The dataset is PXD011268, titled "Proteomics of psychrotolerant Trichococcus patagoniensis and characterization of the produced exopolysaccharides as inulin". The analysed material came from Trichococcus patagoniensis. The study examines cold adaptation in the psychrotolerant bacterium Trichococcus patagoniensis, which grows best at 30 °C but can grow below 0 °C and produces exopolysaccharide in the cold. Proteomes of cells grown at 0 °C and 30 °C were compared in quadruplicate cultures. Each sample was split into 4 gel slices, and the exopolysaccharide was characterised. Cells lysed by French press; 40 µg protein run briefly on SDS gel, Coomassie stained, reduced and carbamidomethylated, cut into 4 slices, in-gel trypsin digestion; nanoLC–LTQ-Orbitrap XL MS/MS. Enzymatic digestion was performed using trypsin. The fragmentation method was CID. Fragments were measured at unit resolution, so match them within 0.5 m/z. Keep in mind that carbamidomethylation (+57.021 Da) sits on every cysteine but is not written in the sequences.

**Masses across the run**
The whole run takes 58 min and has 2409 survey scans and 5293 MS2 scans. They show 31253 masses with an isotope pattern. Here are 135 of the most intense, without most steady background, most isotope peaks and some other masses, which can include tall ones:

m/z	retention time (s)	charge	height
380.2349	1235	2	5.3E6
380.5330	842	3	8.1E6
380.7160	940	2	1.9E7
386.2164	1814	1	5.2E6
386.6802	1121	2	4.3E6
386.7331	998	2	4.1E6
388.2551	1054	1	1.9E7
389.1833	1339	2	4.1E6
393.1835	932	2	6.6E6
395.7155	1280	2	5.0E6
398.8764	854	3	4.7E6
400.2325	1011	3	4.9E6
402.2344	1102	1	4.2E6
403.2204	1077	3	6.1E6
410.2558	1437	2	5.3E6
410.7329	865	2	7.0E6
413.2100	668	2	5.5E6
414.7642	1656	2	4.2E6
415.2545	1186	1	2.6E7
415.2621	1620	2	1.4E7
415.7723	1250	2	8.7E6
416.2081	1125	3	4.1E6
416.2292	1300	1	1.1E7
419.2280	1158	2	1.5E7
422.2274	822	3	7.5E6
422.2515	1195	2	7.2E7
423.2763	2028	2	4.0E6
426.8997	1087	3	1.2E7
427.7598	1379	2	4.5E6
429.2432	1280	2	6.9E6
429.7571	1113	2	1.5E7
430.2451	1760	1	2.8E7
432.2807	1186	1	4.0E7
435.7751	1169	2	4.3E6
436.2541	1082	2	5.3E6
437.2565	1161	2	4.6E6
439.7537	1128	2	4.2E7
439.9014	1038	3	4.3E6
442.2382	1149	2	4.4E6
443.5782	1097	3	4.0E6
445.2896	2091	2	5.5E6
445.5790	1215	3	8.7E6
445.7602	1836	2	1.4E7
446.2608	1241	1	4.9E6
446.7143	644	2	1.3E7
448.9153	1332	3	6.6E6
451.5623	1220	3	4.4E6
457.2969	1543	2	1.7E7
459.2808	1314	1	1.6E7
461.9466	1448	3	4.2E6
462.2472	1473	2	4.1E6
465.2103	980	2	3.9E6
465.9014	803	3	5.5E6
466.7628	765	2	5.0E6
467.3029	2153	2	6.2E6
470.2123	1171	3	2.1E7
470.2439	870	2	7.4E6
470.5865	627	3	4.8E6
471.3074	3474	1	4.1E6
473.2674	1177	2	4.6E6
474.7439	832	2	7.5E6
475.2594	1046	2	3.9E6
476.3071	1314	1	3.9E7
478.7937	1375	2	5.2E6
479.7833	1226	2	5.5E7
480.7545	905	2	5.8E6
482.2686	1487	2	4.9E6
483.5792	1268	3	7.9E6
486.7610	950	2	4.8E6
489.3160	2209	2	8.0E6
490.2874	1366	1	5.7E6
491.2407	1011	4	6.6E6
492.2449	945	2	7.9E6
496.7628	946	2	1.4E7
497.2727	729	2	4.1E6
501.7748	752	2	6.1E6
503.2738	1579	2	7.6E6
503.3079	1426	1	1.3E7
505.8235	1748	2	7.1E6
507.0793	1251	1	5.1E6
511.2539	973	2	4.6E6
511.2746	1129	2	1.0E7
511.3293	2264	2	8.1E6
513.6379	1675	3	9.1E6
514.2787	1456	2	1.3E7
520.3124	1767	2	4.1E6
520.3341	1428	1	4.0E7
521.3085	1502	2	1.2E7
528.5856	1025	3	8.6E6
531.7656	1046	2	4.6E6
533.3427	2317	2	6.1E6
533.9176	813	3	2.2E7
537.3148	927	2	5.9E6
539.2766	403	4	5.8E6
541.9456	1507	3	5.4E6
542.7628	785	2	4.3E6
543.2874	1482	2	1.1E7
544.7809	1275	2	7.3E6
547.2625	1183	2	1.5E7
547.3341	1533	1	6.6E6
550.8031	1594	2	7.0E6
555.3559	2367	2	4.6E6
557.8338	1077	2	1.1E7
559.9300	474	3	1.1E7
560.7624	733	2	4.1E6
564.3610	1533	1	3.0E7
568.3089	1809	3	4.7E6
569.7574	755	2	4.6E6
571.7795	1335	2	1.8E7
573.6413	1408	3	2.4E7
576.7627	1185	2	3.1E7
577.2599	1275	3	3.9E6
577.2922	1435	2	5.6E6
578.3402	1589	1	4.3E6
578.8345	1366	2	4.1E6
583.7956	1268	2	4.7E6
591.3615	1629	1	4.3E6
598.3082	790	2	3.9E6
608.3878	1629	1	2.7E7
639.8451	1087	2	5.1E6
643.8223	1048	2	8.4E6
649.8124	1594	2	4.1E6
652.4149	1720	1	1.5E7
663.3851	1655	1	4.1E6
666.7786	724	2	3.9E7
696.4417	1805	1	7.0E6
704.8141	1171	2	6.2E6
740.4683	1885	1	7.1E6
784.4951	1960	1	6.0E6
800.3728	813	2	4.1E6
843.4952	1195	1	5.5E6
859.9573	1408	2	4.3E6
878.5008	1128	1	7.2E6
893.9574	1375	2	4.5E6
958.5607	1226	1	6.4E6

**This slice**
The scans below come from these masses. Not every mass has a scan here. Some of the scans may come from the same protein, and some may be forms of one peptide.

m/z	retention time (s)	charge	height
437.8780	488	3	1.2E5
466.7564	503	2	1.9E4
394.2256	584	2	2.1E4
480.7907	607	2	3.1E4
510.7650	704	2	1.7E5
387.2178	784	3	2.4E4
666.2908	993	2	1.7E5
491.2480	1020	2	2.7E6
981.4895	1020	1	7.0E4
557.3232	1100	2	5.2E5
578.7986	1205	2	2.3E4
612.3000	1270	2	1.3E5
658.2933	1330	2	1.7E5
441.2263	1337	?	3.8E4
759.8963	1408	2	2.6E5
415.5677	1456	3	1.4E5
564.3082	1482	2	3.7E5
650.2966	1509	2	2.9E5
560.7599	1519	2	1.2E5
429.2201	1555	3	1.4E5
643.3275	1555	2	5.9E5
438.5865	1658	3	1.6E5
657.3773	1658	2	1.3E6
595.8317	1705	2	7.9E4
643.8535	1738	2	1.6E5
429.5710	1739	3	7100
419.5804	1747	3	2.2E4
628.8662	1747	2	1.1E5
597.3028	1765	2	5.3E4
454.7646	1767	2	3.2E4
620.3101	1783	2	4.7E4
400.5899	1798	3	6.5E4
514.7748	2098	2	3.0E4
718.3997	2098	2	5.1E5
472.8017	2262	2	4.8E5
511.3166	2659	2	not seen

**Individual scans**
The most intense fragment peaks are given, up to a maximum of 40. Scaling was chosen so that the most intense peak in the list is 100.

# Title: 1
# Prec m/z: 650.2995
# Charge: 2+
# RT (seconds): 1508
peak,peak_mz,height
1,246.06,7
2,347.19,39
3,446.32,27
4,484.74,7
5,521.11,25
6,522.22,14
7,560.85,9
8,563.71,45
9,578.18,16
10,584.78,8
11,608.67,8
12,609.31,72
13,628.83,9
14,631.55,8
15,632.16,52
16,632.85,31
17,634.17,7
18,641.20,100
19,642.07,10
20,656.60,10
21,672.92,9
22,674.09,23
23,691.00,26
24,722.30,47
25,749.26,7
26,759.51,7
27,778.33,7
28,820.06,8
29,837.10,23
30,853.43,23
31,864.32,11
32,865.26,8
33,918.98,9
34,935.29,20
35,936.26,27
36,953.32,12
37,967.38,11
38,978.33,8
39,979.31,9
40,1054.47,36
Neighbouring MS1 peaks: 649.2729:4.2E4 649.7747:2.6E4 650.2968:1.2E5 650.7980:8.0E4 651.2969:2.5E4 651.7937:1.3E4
Putative peptide: MNSNMIYVGDR [99%]
Protein: Peptidoglycan hydrolase (C8U37_109147, A0A2T5IKN3)
Explained peaks:
m/z 347.19: y3+
m/z 446.32: y4+
m/z 609.31: y5+
m/z 722.30: y6+
m/z 853.43: y7+
m/z 967.38: y8+
m/z 1054.47: y9+
m/z 584.78: y10++
m/z 246.06: b2+
m/z 578.18: b5+
m/z 953.32: b8+
m/z 935.29: b8-H2O+
m/z 936.26: b8-NH3+
m/z 641.20: precursor-H2O++

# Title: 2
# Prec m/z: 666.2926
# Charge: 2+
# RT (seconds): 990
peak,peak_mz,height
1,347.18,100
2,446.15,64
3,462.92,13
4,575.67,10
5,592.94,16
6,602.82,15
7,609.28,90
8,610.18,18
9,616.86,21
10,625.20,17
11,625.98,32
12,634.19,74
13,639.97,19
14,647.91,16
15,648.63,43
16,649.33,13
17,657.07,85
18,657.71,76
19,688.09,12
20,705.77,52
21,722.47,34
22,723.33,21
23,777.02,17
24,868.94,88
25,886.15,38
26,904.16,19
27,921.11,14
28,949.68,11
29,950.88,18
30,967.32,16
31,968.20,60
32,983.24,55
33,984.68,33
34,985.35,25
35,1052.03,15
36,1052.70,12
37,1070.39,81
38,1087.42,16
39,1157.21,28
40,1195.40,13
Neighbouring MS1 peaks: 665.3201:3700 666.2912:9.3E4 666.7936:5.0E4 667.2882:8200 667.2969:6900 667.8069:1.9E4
Relative to scan 1, this peptide measures about 31.99 Da heavier. Shared peaks include scan 1's y3+, y4+, y5+ and y6+. Shifted by that mass: scan 1's b8+ to 985.35.
Putative peptide: M[Oxidation]NSNM[Oxidation]IYVGDR [99%]
Protein: Peptidoglycan hydrolase (C8U37_109147, A0A2T5IKN3)
Explained peaks:
m/z 347.18: y3+
m/z 446.15: y4+
m/z 609.28: y5+
m/z 722.47: y6+
m/z 983.24: y8+
m/z 1070.39: y9+
m/z 462.92: b4+
m/z 886.15: b7+
m/z 985.35: b8+
m/z 1157.21: b10+
m/z 967.32: b8-H2O+
m/z 592.94: y10++ or b5-NH3+
m/z 657.07: precursor-H2O++

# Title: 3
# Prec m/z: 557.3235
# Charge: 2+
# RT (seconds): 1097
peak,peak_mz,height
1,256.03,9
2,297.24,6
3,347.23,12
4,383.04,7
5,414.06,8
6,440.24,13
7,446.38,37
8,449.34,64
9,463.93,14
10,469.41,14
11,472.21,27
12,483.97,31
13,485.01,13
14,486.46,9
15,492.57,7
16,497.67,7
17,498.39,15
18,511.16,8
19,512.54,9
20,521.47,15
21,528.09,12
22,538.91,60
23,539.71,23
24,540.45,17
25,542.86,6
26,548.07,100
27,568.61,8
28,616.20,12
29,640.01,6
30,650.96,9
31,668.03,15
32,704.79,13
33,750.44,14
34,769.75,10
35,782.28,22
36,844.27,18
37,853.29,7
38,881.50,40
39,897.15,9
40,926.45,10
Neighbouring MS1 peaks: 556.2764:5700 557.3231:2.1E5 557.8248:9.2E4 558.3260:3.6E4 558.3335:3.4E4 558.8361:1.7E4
Putative peptide: VAVNNGIVTAR [98%]
Protein: CRISPR-associated endonuclease Cas9 (cas9, A0A2T5IHJ9)
Explained peaks:
m/z 347.23: y3+
m/z 446.38: y4+
m/z 616.20: y6+
m/z 844.27: y8+
m/z 472.21: y9++
m/z 498.39: b5+
m/z 926.45: y9-NH3+
m/z 750.44: b8-NH3+
m/z 548.07: precursor-H2O++

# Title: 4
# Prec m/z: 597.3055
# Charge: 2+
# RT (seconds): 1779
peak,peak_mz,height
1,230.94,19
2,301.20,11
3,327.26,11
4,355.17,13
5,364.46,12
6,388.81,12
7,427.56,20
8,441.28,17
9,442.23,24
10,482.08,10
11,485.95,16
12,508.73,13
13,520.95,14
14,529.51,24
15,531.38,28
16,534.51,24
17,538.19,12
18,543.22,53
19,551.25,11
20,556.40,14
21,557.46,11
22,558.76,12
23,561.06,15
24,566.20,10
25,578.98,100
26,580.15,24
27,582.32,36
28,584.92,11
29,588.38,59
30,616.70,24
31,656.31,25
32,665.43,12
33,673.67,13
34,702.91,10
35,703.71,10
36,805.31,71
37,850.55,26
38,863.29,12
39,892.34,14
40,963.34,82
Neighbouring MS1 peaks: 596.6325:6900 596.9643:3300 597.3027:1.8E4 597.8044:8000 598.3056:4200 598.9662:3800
Putative peptide: MVASPGEFSIR [70%]; anything else [30%]
Protein: Transcription-repair-coupling factor (mfd, A0A2T5IPB0), if the peptide is right
Explained peaks:
m/z 805.31: y7+
m/z 892.34: y8+
m/z 963.34: y9+
m/z 482.08: y9++
m/z 230.94: b2+
m/z 485.95: b5+
m/z 543.22: b6+
m/z 588.38: precursor-H2O++

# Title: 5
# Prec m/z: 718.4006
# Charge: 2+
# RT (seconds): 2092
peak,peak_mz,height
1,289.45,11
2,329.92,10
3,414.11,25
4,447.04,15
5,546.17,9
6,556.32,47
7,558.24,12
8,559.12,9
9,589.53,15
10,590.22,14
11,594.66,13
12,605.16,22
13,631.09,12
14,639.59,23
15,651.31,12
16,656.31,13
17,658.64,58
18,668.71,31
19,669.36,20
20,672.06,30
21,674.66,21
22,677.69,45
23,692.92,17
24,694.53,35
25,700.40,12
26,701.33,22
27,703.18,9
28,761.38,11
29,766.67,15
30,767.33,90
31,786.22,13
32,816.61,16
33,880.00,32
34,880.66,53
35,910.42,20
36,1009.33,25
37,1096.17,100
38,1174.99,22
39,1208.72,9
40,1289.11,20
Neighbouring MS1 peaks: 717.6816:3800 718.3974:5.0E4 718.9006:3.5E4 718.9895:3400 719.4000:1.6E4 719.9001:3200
Putative peptide: IIISELPYM[Oxidation]VNK [99%]
Protein: DNA gyrase subunit A (gyrA, A0A2T5IIJ2)
Explained peaks:
m/z 767.33: y6+
m/z 880.66: y7+
m/z 1009.33: y8+
m/z 1096.17: y9+
m/z 556.32: b5+
m/z 669.36: b6+
m/z 766.67: b7+
m/z 651.31: b6-H2O+

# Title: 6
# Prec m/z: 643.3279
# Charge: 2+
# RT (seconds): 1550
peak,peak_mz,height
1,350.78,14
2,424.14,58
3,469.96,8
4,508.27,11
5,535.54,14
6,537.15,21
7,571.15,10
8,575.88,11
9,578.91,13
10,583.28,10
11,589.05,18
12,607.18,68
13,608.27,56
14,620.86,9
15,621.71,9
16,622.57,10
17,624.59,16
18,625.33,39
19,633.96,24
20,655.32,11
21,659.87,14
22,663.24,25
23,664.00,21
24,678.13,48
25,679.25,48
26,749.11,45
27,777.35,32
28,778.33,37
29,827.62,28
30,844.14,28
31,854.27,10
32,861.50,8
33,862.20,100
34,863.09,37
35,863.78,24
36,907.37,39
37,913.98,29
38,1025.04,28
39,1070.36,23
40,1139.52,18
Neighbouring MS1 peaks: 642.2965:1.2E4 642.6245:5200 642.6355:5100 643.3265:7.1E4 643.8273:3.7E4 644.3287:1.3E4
Putative peptide: GSAYEVAAIYNK [99%]
Protein: Phenylalanine--tRNA ligase beta subunit (pheT, A0A2T5IKM8)
Explained peaks:
m/z 424.14: y3+
m/z 537.15: y4+
m/z 679.25: y6+
m/z 778.33: y7+
m/z 907.37: y8+
m/z 1070.36: y9+
m/z 571.15: y10++
m/z 508.27: b5+
m/z 607.18: b6+
m/z 678.13: b7+
m/z 749.11: b8+
m/z 862.20: b9+
m/z 1139.52: b11+
m/z 589.05: b6-H2O+
m/z 863.09: b9+ isotope

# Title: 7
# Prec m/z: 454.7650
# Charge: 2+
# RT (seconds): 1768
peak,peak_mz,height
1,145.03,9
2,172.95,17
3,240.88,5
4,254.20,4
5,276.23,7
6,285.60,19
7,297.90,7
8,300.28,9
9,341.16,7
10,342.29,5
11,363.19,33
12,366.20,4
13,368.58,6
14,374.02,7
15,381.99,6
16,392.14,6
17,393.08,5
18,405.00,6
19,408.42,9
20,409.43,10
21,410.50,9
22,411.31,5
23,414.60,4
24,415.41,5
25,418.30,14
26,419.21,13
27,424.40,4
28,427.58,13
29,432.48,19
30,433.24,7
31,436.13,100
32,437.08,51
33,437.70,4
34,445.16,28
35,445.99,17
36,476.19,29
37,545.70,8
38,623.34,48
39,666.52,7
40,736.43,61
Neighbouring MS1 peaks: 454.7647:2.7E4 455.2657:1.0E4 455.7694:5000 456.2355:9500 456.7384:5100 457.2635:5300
Putative peptide: TALFLSTR [90%]
Protein: Type I restriction enzyme endonuclease subunit (C8U37_11129, A0A2T5IJC6)
Explained peaks:
m/z 276.23: y2+
m/z 363.19: y3+
m/z 476.19: y4+
m/z 623.34: y5+
m/z 736.43: y6+
m/z 172.95: b2+
m/z 433.24: b4+
m/z 145.03: a2+

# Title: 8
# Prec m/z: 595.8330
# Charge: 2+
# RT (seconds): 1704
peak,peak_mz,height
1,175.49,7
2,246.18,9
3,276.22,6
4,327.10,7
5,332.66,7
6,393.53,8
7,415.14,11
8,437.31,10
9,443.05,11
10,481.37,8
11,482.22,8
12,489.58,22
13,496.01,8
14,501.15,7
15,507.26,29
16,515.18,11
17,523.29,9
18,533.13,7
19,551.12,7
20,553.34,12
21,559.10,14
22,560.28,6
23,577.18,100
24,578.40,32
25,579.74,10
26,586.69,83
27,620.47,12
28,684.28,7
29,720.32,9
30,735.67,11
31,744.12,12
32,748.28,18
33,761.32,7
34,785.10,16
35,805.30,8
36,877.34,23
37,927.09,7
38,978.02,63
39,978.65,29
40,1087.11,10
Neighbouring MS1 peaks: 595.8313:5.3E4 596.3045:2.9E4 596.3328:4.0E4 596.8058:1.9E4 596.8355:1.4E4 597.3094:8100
Putative peptide: IVTEQLNFAR [99%]
Protein: ATP-dependent helicase/nuclease subunit A (addA, A0A2T5IL05)
Explained peaks:
m/z 246.18: y2+
m/z 507.26: y4+
m/z 620.47: y5+
m/z 748.28: y6+
m/z 877.34: y7+
m/z 978.65: y8+
m/z 443.05: b4+
m/z 684.28: b6+
m/z 553.34: b5-H2O+
m/z 415.14: a4+
m/z 586.69: precursor-H2O++

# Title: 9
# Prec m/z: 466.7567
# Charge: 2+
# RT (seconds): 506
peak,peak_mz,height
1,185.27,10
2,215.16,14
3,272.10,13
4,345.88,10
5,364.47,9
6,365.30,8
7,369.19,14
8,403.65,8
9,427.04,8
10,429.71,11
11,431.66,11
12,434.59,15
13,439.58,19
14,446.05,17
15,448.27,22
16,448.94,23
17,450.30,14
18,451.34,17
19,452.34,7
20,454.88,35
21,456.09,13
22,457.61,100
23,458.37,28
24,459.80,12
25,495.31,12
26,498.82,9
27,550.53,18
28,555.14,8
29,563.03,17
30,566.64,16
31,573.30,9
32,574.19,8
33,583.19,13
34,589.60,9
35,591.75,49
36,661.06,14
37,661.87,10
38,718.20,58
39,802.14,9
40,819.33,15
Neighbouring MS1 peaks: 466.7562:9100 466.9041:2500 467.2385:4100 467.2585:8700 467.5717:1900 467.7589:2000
Putative peptide: ITEQTVNK [65%]; anything else [35%]
Protein: Type I restriction enzyme endonuclease subunit (C8U37_11129, A0A2T5IJC6), if the peptide is right
Explained peaks:
m/z 718.20: y6+
m/z 819.33: y7+
m/z 215.16: b2+
m/z 573.30: b5+
m/z 555.14: b5-H2O+
m/z 457.61: precursor-H2O++

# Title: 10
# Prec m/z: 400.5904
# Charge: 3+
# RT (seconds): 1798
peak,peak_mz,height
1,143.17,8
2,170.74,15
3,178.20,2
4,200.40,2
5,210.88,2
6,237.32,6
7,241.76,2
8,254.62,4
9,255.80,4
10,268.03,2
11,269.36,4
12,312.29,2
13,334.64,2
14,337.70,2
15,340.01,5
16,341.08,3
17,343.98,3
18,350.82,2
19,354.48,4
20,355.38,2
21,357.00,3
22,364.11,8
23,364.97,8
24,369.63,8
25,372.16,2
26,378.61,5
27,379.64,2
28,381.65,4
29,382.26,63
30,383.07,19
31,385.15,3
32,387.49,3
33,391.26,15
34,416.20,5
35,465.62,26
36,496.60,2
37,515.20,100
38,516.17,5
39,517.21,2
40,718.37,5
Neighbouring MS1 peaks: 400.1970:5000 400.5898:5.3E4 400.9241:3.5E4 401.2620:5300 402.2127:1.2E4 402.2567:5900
Putative peptide: GIVVIPAAGFKK [55%]; anything else [45%]
Protein: Transcription-repair-coupling factor (mfd, A0A2T5IPB0), if the peptide is right
Explained peaks:
m/z 718.37: y7+
m/z 416.20: y8++
m/z 465.62: y9++
m/z 515.20: y10++
m/z 143.17: a2+

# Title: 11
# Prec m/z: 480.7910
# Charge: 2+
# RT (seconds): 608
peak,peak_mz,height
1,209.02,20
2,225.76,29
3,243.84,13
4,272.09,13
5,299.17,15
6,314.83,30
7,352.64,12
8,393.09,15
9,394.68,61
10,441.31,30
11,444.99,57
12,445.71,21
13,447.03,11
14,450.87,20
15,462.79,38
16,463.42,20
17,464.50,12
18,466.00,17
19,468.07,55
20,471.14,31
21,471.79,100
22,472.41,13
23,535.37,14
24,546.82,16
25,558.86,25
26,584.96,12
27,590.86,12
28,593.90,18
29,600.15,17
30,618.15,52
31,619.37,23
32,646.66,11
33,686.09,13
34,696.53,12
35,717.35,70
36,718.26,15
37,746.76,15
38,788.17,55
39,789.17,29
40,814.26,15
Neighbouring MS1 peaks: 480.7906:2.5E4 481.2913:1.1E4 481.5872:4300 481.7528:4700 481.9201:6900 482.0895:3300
Putative peptide: none found

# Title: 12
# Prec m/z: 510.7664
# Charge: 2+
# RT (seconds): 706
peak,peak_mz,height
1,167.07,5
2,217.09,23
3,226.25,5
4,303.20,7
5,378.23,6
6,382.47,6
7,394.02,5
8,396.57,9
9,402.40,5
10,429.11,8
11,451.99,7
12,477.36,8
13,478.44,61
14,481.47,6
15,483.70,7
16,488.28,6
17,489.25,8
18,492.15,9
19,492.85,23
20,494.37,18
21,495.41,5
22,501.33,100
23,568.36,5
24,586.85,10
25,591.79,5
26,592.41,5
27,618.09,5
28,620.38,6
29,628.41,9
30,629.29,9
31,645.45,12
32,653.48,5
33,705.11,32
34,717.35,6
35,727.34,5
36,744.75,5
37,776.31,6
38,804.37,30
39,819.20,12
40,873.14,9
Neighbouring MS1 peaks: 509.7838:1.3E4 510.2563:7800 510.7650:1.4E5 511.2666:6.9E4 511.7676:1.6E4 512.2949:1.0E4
Putative peptide: SEVINTTEK [70%]; anything else [30%]
Protein: Type I restriction enzyme endonuclease subunit (C8U37_11129, A0A2T5IJC6), if the peptide is right
Explained peaks:
m/z 478.44: y4+
m/z 592.41: y5+
m/z 705.11: y6+
m/z 804.37: y7+
m/z 217.09: b2+
m/z 429.11: b4+
m/z 727.34: b7-H2O+
m/z 717.35: a7+
m/z 501.33: precursor-H2O++

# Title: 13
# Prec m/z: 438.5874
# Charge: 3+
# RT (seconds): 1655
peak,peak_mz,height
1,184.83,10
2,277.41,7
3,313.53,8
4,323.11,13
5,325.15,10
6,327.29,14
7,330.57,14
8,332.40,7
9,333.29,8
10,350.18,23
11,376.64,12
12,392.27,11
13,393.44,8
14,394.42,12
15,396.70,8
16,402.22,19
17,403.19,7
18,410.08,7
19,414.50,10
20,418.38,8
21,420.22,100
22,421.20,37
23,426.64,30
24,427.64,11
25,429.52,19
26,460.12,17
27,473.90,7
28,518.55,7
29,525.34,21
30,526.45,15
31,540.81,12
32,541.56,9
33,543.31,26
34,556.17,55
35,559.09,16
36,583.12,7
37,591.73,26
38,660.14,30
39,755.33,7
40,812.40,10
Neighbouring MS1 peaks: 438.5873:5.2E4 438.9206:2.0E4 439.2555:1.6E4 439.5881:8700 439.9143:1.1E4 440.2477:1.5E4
Putative peptide: IANANGLTVAELK [90%]
Protein: Peptidoglycan hydrolase (C8U37_109147, A0A2T5IKN3)
Explained peaks:
m/z 460.12: y4+
m/z 559.09: y5+
m/z 660.14: y6+
m/z 330.57: y6++
m/z 184.83: b2+
m/z 556.17: y11-H2O++
m/z 591.73: y12-H2O++
m/z 518.55: b11-H2O++

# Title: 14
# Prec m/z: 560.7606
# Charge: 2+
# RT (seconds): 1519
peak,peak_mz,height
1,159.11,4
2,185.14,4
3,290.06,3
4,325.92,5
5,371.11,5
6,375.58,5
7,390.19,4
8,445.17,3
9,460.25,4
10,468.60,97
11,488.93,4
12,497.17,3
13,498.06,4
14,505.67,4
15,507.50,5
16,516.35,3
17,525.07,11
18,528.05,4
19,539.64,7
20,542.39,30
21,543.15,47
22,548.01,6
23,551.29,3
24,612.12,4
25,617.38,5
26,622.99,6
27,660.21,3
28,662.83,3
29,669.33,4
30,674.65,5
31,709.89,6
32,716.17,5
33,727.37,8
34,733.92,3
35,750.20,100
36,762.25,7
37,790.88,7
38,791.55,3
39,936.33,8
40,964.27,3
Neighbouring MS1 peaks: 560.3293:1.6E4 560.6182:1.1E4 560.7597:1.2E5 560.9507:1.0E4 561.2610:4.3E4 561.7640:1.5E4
Putative peptide: LAWPM[Oxidation]SEDR [50%]; anything else [50%]
Protein: Phenylalanine--tRNA ligase beta subunit (pheT, A0A2T5IKM8), if the peptide is right
Explained peaks:
m/z 290.06: y2+
m/z 750.20: y6+
m/z 375.58: y6++
m/z 936.33: y7+
m/z 468.60: y7++
m/z 185.14: b2+
m/z 371.11: b3+
m/z 159.11: W immonium

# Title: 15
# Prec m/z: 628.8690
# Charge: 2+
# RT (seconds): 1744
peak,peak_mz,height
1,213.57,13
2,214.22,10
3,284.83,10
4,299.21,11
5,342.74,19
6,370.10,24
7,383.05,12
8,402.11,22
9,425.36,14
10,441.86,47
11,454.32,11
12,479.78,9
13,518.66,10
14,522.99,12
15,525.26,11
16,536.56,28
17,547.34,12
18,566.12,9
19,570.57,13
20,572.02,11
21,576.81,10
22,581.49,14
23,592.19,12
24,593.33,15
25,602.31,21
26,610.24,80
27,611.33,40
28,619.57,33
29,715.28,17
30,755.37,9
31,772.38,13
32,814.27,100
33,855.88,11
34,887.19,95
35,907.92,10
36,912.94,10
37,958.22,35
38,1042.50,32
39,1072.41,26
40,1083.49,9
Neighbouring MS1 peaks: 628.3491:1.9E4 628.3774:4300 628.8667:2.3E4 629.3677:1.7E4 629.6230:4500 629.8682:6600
Putative peptide: LANAN[Deamidated]GLTVAALK [99%]
Protein: Peptidoglycan hydrolase (C8U37_109147, A0A2T5IKN3)
Explained peaks:
m/z 402.11: y4+
m/z 602.31: y6+
m/z 715.28: y7+
m/z 772.38: y8+
m/z 887.19: y9+
m/z 958.22: y10+
m/z 479.78: y10++
m/z 1072.41: y11+
m/z 536.56: y11++
m/z 370.10: b4+
m/z 619.57: precursor-H2O++

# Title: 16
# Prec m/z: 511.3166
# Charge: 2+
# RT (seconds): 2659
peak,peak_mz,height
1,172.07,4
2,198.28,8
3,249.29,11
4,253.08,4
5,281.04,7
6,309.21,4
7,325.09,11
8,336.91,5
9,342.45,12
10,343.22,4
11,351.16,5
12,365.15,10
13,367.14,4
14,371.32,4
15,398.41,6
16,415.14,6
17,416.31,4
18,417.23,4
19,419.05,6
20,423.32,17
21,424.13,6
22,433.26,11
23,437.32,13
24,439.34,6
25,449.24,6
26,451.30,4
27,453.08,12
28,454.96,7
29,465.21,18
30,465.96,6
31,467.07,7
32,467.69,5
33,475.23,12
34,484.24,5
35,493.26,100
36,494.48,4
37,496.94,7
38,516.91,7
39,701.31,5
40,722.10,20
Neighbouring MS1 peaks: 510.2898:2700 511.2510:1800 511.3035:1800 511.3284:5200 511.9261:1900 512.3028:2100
Putative peptide: not identified

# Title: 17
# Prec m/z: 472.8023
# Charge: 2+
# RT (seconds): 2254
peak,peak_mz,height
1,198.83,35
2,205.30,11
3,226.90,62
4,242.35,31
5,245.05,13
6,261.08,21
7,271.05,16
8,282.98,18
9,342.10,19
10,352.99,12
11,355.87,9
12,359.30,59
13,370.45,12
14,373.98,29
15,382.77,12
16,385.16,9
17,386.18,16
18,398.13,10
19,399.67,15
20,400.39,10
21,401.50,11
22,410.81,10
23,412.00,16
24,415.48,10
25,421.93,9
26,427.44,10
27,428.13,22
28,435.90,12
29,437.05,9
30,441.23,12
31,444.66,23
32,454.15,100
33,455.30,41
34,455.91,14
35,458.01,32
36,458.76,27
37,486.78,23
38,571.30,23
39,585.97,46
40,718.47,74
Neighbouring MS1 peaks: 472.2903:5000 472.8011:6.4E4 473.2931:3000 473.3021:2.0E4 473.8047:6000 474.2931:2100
Putative peptide: IIFLVPSR [70%]; anything else [30%]
Protein: Large ribosomal subunit assembly factor BipA (bipA, A0A2T5IRC9), if the peptide is right
Explained peaks:
m/z 359.30: y3+
m/z 458.01: y4+
m/z 571.30: y5+
m/z 718.47: y6+
m/z 226.90: b2+
m/z 373.98: b3+
m/z 245.05: y2-NH3+
m/z 198.83: a2+

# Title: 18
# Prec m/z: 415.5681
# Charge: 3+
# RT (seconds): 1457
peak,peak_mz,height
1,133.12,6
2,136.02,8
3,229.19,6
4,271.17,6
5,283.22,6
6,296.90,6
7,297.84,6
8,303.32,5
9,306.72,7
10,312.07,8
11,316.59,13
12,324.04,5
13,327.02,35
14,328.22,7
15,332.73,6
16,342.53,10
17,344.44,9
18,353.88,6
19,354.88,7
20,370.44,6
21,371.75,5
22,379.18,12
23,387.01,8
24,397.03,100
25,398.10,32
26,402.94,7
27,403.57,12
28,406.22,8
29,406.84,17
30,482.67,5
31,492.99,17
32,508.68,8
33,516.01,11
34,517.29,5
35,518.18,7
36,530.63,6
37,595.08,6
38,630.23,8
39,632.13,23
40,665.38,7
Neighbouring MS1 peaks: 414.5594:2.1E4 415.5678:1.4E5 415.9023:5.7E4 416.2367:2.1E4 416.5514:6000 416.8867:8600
Putative peptide: IASANGVSVADLK [60%]; anything else [40%]
Protein: Peptidoglycan hydrolase (C8U37_109147, A0A2T5IKN3), if the peptide is right
Explained peaks:
m/z 632.13: y6+
m/z 316.59: y6++

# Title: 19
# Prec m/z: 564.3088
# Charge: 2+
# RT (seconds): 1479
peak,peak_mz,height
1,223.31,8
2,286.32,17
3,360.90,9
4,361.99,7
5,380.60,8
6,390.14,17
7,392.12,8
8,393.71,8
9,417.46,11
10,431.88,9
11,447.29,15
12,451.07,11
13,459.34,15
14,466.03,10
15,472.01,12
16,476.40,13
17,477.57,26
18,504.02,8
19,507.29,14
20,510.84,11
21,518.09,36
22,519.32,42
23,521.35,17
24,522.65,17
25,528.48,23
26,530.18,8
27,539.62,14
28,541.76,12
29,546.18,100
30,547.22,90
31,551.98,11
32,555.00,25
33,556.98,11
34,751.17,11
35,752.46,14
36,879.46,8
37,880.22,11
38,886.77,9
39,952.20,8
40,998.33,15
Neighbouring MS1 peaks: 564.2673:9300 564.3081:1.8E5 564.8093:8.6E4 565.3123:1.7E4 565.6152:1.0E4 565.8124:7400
Putative peptide: no reliable match

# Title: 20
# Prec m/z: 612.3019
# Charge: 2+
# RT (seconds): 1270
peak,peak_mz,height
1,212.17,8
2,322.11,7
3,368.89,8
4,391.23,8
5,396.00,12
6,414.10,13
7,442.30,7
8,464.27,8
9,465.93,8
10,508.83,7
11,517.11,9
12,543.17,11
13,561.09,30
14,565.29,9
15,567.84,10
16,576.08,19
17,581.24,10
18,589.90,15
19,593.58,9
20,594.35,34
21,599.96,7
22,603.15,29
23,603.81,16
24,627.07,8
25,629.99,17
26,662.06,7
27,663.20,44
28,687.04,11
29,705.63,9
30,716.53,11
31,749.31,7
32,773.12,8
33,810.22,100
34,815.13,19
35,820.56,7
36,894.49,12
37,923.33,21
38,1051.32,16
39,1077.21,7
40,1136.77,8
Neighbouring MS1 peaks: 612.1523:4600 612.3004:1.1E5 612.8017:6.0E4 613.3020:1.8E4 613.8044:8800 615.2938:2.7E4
Putative peptide: ATGALFSGQDEK [99%]
Protein: Formate acetyltransferase (C8U37_10680, A0A2T5IM95)
Explained peaks:
m/z 391.23: y3+
m/z 576.08: y5+
m/z 663.20: y6+
m/z 810.22: y7+
m/z 923.33: y8+
m/z 1051.32: y10+
m/z 414.10: b5+
m/z 561.09: b6+
m/z 1077.21: b11+
m/z 517.11: y10-H2O++
m/z 567.84: y11-H2O++
m/z 212.17: b3-H2O+
m/z 396.00: b5-H2O+
m/z 543.17: b6-H2O+
m/z 603.15: precursor-H2O++

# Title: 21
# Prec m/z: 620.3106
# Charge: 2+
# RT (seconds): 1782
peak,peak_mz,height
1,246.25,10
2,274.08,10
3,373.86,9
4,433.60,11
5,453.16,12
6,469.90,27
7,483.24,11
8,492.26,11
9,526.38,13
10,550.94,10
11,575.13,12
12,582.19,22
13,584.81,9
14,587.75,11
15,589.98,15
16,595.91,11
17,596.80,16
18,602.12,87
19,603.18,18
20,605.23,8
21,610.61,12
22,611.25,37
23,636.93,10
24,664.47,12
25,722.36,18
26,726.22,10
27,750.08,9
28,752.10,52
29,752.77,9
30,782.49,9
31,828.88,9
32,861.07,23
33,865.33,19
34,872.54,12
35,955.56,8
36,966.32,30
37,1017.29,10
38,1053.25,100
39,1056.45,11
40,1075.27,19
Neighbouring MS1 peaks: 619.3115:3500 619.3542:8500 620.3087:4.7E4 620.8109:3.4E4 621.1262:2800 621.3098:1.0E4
Putative peptide: SVSTIDFEDVK [99%]
Protein: Formate acetyltransferase (C8U37_10680, A0A2T5IM95)
Explained peaks:
m/z 752.10: y6+
m/z 865.33: y7+
m/z 966.32: y8+
m/z 1053.25: y9+
m/z 274.08: b3+
m/z 1075.27: b10-H2O+
m/z 575.13: a6+
m/z 611.25: precursor-H2O++

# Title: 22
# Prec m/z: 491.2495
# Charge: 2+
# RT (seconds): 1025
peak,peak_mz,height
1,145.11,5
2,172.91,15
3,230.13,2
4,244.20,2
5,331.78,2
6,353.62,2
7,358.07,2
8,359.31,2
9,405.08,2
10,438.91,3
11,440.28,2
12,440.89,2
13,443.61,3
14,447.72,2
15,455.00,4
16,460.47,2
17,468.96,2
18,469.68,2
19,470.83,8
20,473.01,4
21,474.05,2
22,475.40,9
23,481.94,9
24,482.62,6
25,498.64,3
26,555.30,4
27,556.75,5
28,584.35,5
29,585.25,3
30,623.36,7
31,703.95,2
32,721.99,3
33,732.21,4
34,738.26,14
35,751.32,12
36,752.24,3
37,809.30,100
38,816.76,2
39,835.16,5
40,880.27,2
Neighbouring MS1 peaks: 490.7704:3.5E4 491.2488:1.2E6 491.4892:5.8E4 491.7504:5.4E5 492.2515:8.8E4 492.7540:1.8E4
Putative peptide: TAADEYAIK [90%]
Protein: DNA gyrase subunit A (gyrA, A0A2T5IIJ2)
Explained peaks:
m/z 623.36: y5+
m/z 738.26: y6+
m/z 809.30: y7+
m/z 172.91: b2+
m/z 721.99: b7+
m/z 835.16: b8+
m/z 145.11: a2+
m/z 481.94: precursor-H2O++

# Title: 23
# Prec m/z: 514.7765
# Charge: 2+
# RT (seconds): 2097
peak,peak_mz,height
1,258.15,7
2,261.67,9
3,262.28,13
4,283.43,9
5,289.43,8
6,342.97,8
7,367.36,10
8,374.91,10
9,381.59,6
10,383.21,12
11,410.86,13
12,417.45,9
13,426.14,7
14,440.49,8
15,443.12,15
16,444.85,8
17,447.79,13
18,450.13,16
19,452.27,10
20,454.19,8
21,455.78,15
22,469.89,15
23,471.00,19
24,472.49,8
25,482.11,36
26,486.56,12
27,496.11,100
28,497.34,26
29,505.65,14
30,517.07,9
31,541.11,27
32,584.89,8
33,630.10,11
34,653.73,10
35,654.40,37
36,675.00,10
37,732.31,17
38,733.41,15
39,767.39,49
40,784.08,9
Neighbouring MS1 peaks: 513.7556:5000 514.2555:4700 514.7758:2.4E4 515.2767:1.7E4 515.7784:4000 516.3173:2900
Putative peptide: FNLLSYGSK [70%]; anything else [30%]
Protein: CRISPR-associated endonuclease Cas9 (cas9, A0A2T5IHJ9), if the peptide is right
Explained peaks:
m/z 454.19: y4+
m/z 541.11: y5+
m/z 654.40: y6+
m/z 767.39: y7+
m/z 262.28: b2+ or y5-H2O++
m/z 505.65: precursor-H2O++

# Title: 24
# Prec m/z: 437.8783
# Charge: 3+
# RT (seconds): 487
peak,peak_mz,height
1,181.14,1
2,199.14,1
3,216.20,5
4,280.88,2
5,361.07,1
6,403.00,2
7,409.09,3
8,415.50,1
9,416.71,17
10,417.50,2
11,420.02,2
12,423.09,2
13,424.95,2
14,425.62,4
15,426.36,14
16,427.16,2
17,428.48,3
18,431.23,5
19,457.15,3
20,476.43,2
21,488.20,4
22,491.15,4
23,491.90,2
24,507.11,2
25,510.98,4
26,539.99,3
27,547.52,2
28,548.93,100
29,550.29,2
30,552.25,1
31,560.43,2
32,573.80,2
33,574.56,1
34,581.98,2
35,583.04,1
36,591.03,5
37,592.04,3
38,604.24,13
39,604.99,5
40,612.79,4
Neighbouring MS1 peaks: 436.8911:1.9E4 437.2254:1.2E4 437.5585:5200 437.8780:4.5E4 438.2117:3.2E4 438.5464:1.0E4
Putative peptide: no peptide assigned

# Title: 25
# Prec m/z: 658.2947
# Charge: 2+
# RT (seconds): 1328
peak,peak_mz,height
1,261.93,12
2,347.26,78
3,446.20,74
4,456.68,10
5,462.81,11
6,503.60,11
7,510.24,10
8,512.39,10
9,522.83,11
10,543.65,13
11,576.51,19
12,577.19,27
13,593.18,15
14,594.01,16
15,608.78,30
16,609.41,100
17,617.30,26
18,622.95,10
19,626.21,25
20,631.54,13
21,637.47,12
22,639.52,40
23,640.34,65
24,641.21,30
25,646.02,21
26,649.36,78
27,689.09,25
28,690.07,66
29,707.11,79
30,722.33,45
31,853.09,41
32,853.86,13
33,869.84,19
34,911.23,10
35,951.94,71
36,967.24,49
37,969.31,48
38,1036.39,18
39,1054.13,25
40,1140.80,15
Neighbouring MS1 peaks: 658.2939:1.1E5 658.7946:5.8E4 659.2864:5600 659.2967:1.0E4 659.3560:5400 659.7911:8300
Compared with scan 2, this peptide measures about 16.00 Da lighter. Shared peaks include scan 2's b4+, y3+, y4+, y5+ and y6+. Moved by the same mass: scan 2's b8+ to 969.31, y8+ to 967.24, y9+ to 1054.13.
Putative peptide: M[Oxidation]NSNMIYVGDR [99%]
Protein: Peptidoglycan hydrolase (C8U37_109147, A0A2T5IKN3)
Explained peaks:
m/z 347.26: y3+
m/z 446.20: y4+
m/z 609.41: y5+
m/z 722.33: y6+
m/z 853.09: y7+
m/z 967.24: y8+
m/z 1054.13: y9+
m/z 261.93: b2+
m/z 462.81: b4+
m/z 594.01: b5+
m/z 707.11: b6+
m/z 969.31: b8+
m/z 1036.39: y9-H2O+
m/z 577.19: b5-NH3+
m/z 689.09: b6-H2O+
m/z 649.36: precursor-H2O++

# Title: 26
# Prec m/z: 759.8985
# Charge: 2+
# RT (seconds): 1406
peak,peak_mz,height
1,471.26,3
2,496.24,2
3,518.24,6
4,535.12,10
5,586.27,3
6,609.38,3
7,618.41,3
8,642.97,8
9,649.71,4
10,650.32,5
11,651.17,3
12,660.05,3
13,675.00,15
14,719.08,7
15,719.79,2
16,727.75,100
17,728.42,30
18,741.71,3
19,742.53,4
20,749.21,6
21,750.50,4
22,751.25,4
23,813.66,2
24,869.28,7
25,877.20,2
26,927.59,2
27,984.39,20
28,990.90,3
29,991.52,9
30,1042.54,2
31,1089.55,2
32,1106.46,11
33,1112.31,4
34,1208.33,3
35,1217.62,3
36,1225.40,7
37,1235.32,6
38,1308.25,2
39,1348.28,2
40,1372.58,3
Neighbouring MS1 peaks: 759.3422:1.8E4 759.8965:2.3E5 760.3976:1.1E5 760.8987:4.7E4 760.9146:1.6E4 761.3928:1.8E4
Putative peptide: no confident match

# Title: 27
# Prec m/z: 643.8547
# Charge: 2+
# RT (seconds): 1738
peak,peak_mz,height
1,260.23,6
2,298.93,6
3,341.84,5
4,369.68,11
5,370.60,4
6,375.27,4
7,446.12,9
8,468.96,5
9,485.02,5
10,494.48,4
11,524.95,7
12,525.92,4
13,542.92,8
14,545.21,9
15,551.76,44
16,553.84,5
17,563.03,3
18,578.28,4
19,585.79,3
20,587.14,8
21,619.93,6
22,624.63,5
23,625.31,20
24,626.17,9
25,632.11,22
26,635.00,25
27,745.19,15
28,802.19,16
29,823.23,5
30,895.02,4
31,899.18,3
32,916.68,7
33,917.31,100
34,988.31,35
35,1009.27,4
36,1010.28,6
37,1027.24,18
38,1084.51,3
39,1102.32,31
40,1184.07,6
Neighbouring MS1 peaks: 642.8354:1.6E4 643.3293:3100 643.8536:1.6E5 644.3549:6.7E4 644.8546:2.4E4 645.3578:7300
Putative peptide: IANAN[Deamidated]GLSVADLK [98%]
Protein: Peptidoglycan hydrolase (C8U37_109147, A0A2T5IKN3)
Explained peaks:
m/z 446.12: y4+
m/z 545.21: y5+
m/z 632.11: y6+
m/z 745.19: y7+
m/z 802.19: y8+
m/z 917.31: y9+
m/z 988.31: y10+
m/z 494.48: y10++
m/z 1102.32: y11+
m/z 551.76: y11++
m/z 587.14: y12++
m/z 298.93: b3+
m/z 485.02: b5+
m/z 1027.24: b11+
m/z 899.18: y9-H2O+
m/z 524.95: b6-NH3+
m/z 823.23: b9-H2O+
m/z 1009.27: b11-H2O+
m/z 1010.28: b11-NH3+

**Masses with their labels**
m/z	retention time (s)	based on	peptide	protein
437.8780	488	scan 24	unassigned	-
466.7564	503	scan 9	ITEQTVNK (uncertain)	Type I restriction enzyme endonuclease subunit (A0A2T5IJC6), if the peptide is right
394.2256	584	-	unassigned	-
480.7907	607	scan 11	unassigned	-
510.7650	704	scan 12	SEVINTTEK (uncertain)	Type I restriction enzyme endonuclease subunit (A0A2T5IJC6), if the peptide is right
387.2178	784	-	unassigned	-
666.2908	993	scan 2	M[Oxidation]NSNM[Oxidation]IYVGDR	Peptidoglycan hydrolase (A0A2T5IKN3)
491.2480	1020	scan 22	TAADEYAIK	gyrA
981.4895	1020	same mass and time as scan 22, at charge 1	TAADEYAIK	gyrA
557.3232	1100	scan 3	VAVNNGIVTAR	cas9
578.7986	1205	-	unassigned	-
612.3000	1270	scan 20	ATGALFSGQDEK	Formate acetyltransferase (A0A2T5IM95)
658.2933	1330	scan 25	M[Oxidation]NSNMIYVGDR	Peptidoglycan hydrolase (A0A2T5IKN3)
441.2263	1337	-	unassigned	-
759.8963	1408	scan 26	unassigned	-
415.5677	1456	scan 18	IASANGVSVADLK (uncertain)	Peptidoglycan hydrolase (A0A2T5IKN3), if the peptide is right
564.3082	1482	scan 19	unassigned	-
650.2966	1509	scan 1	MNSNMIYVGDR	Peptidoglycan hydrolase (A0A2T5IKN3)
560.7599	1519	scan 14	LAWPM[Oxidation]SEDR (only a guess)	pheT, if the peptide is right
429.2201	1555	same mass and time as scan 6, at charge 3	GSAYEVAAIYNK	pheT
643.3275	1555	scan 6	GSAYEVAAIYNK	pheT
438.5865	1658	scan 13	IANANGLTVAELK	Peptidoglycan hydrolase (A0A2T5IKN3)
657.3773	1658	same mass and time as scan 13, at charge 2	IANANGLTVAELK	Peptidoglycan hydrolase (A0A2T5IKN3)
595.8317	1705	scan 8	IVTEQLNFAR	addA
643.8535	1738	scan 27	IANAN[Deamidated]GLSVADLK	Peptidoglycan hydrolase (A0A2T5IKN3)
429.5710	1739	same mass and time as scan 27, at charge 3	IANAN[Deamidated]GLSVADLK	Peptidoglycan hydrolase (A0A2T5IKN3)
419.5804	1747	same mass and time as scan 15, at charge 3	LANAN[Deamidated]GLTVAALK	Peptidoglycan hydrolase (A0A2T5IKN3)
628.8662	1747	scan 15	LANAN[Deamidated]GLTVAALK	Peptidoglycan hydrolase (A0A2T5IKN3)
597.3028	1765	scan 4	MVASPGEFSIR (uncertain)	mfd, if the peptide is right
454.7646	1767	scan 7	TALFLSTR	Type I restriction enzyme endonuclease subunit (A0A2T5IJC6)
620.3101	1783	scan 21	SVSTIDFEDVK	Formate acetyltransferase (A0A2T5IM95)
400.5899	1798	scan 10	GIVVIPAAGFKK (uncertain)	mfd, if the peptide is right
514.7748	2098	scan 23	FNLLSYGSK (uncertain)	cas9, if the peptide is right
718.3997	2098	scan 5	IIISELPYM[Oxidation]VNK	gyrA
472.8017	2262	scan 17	IIFLVPSR (uncertain)	bipA, if the peptide is right
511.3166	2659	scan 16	unassigned	-

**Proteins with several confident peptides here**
- Scans 1, 2, 13, 15, 25 and 27: 4 peptides of Peptidoglycan hydrolase (C8U37_109147, A0A2T5IKN3). These scans cover residues 328-338, 667-679, 731-743 and 801-813 of its 1036 residues. Scan 18 may belong here too.
- Scans 5 and 22: 2 peptides of DNA gyrase subunit A (gyrA, A0A2T5IIJ2). These scans cover residues 263-274 and 728-736 of its 875 residues.
- Scans 20 and 21: 2 peptides of Formate acetyltransferase (C8U37_10680, A0A2T5IM95). These scans cover residues 608-619 and 651-661 of its 756 residues.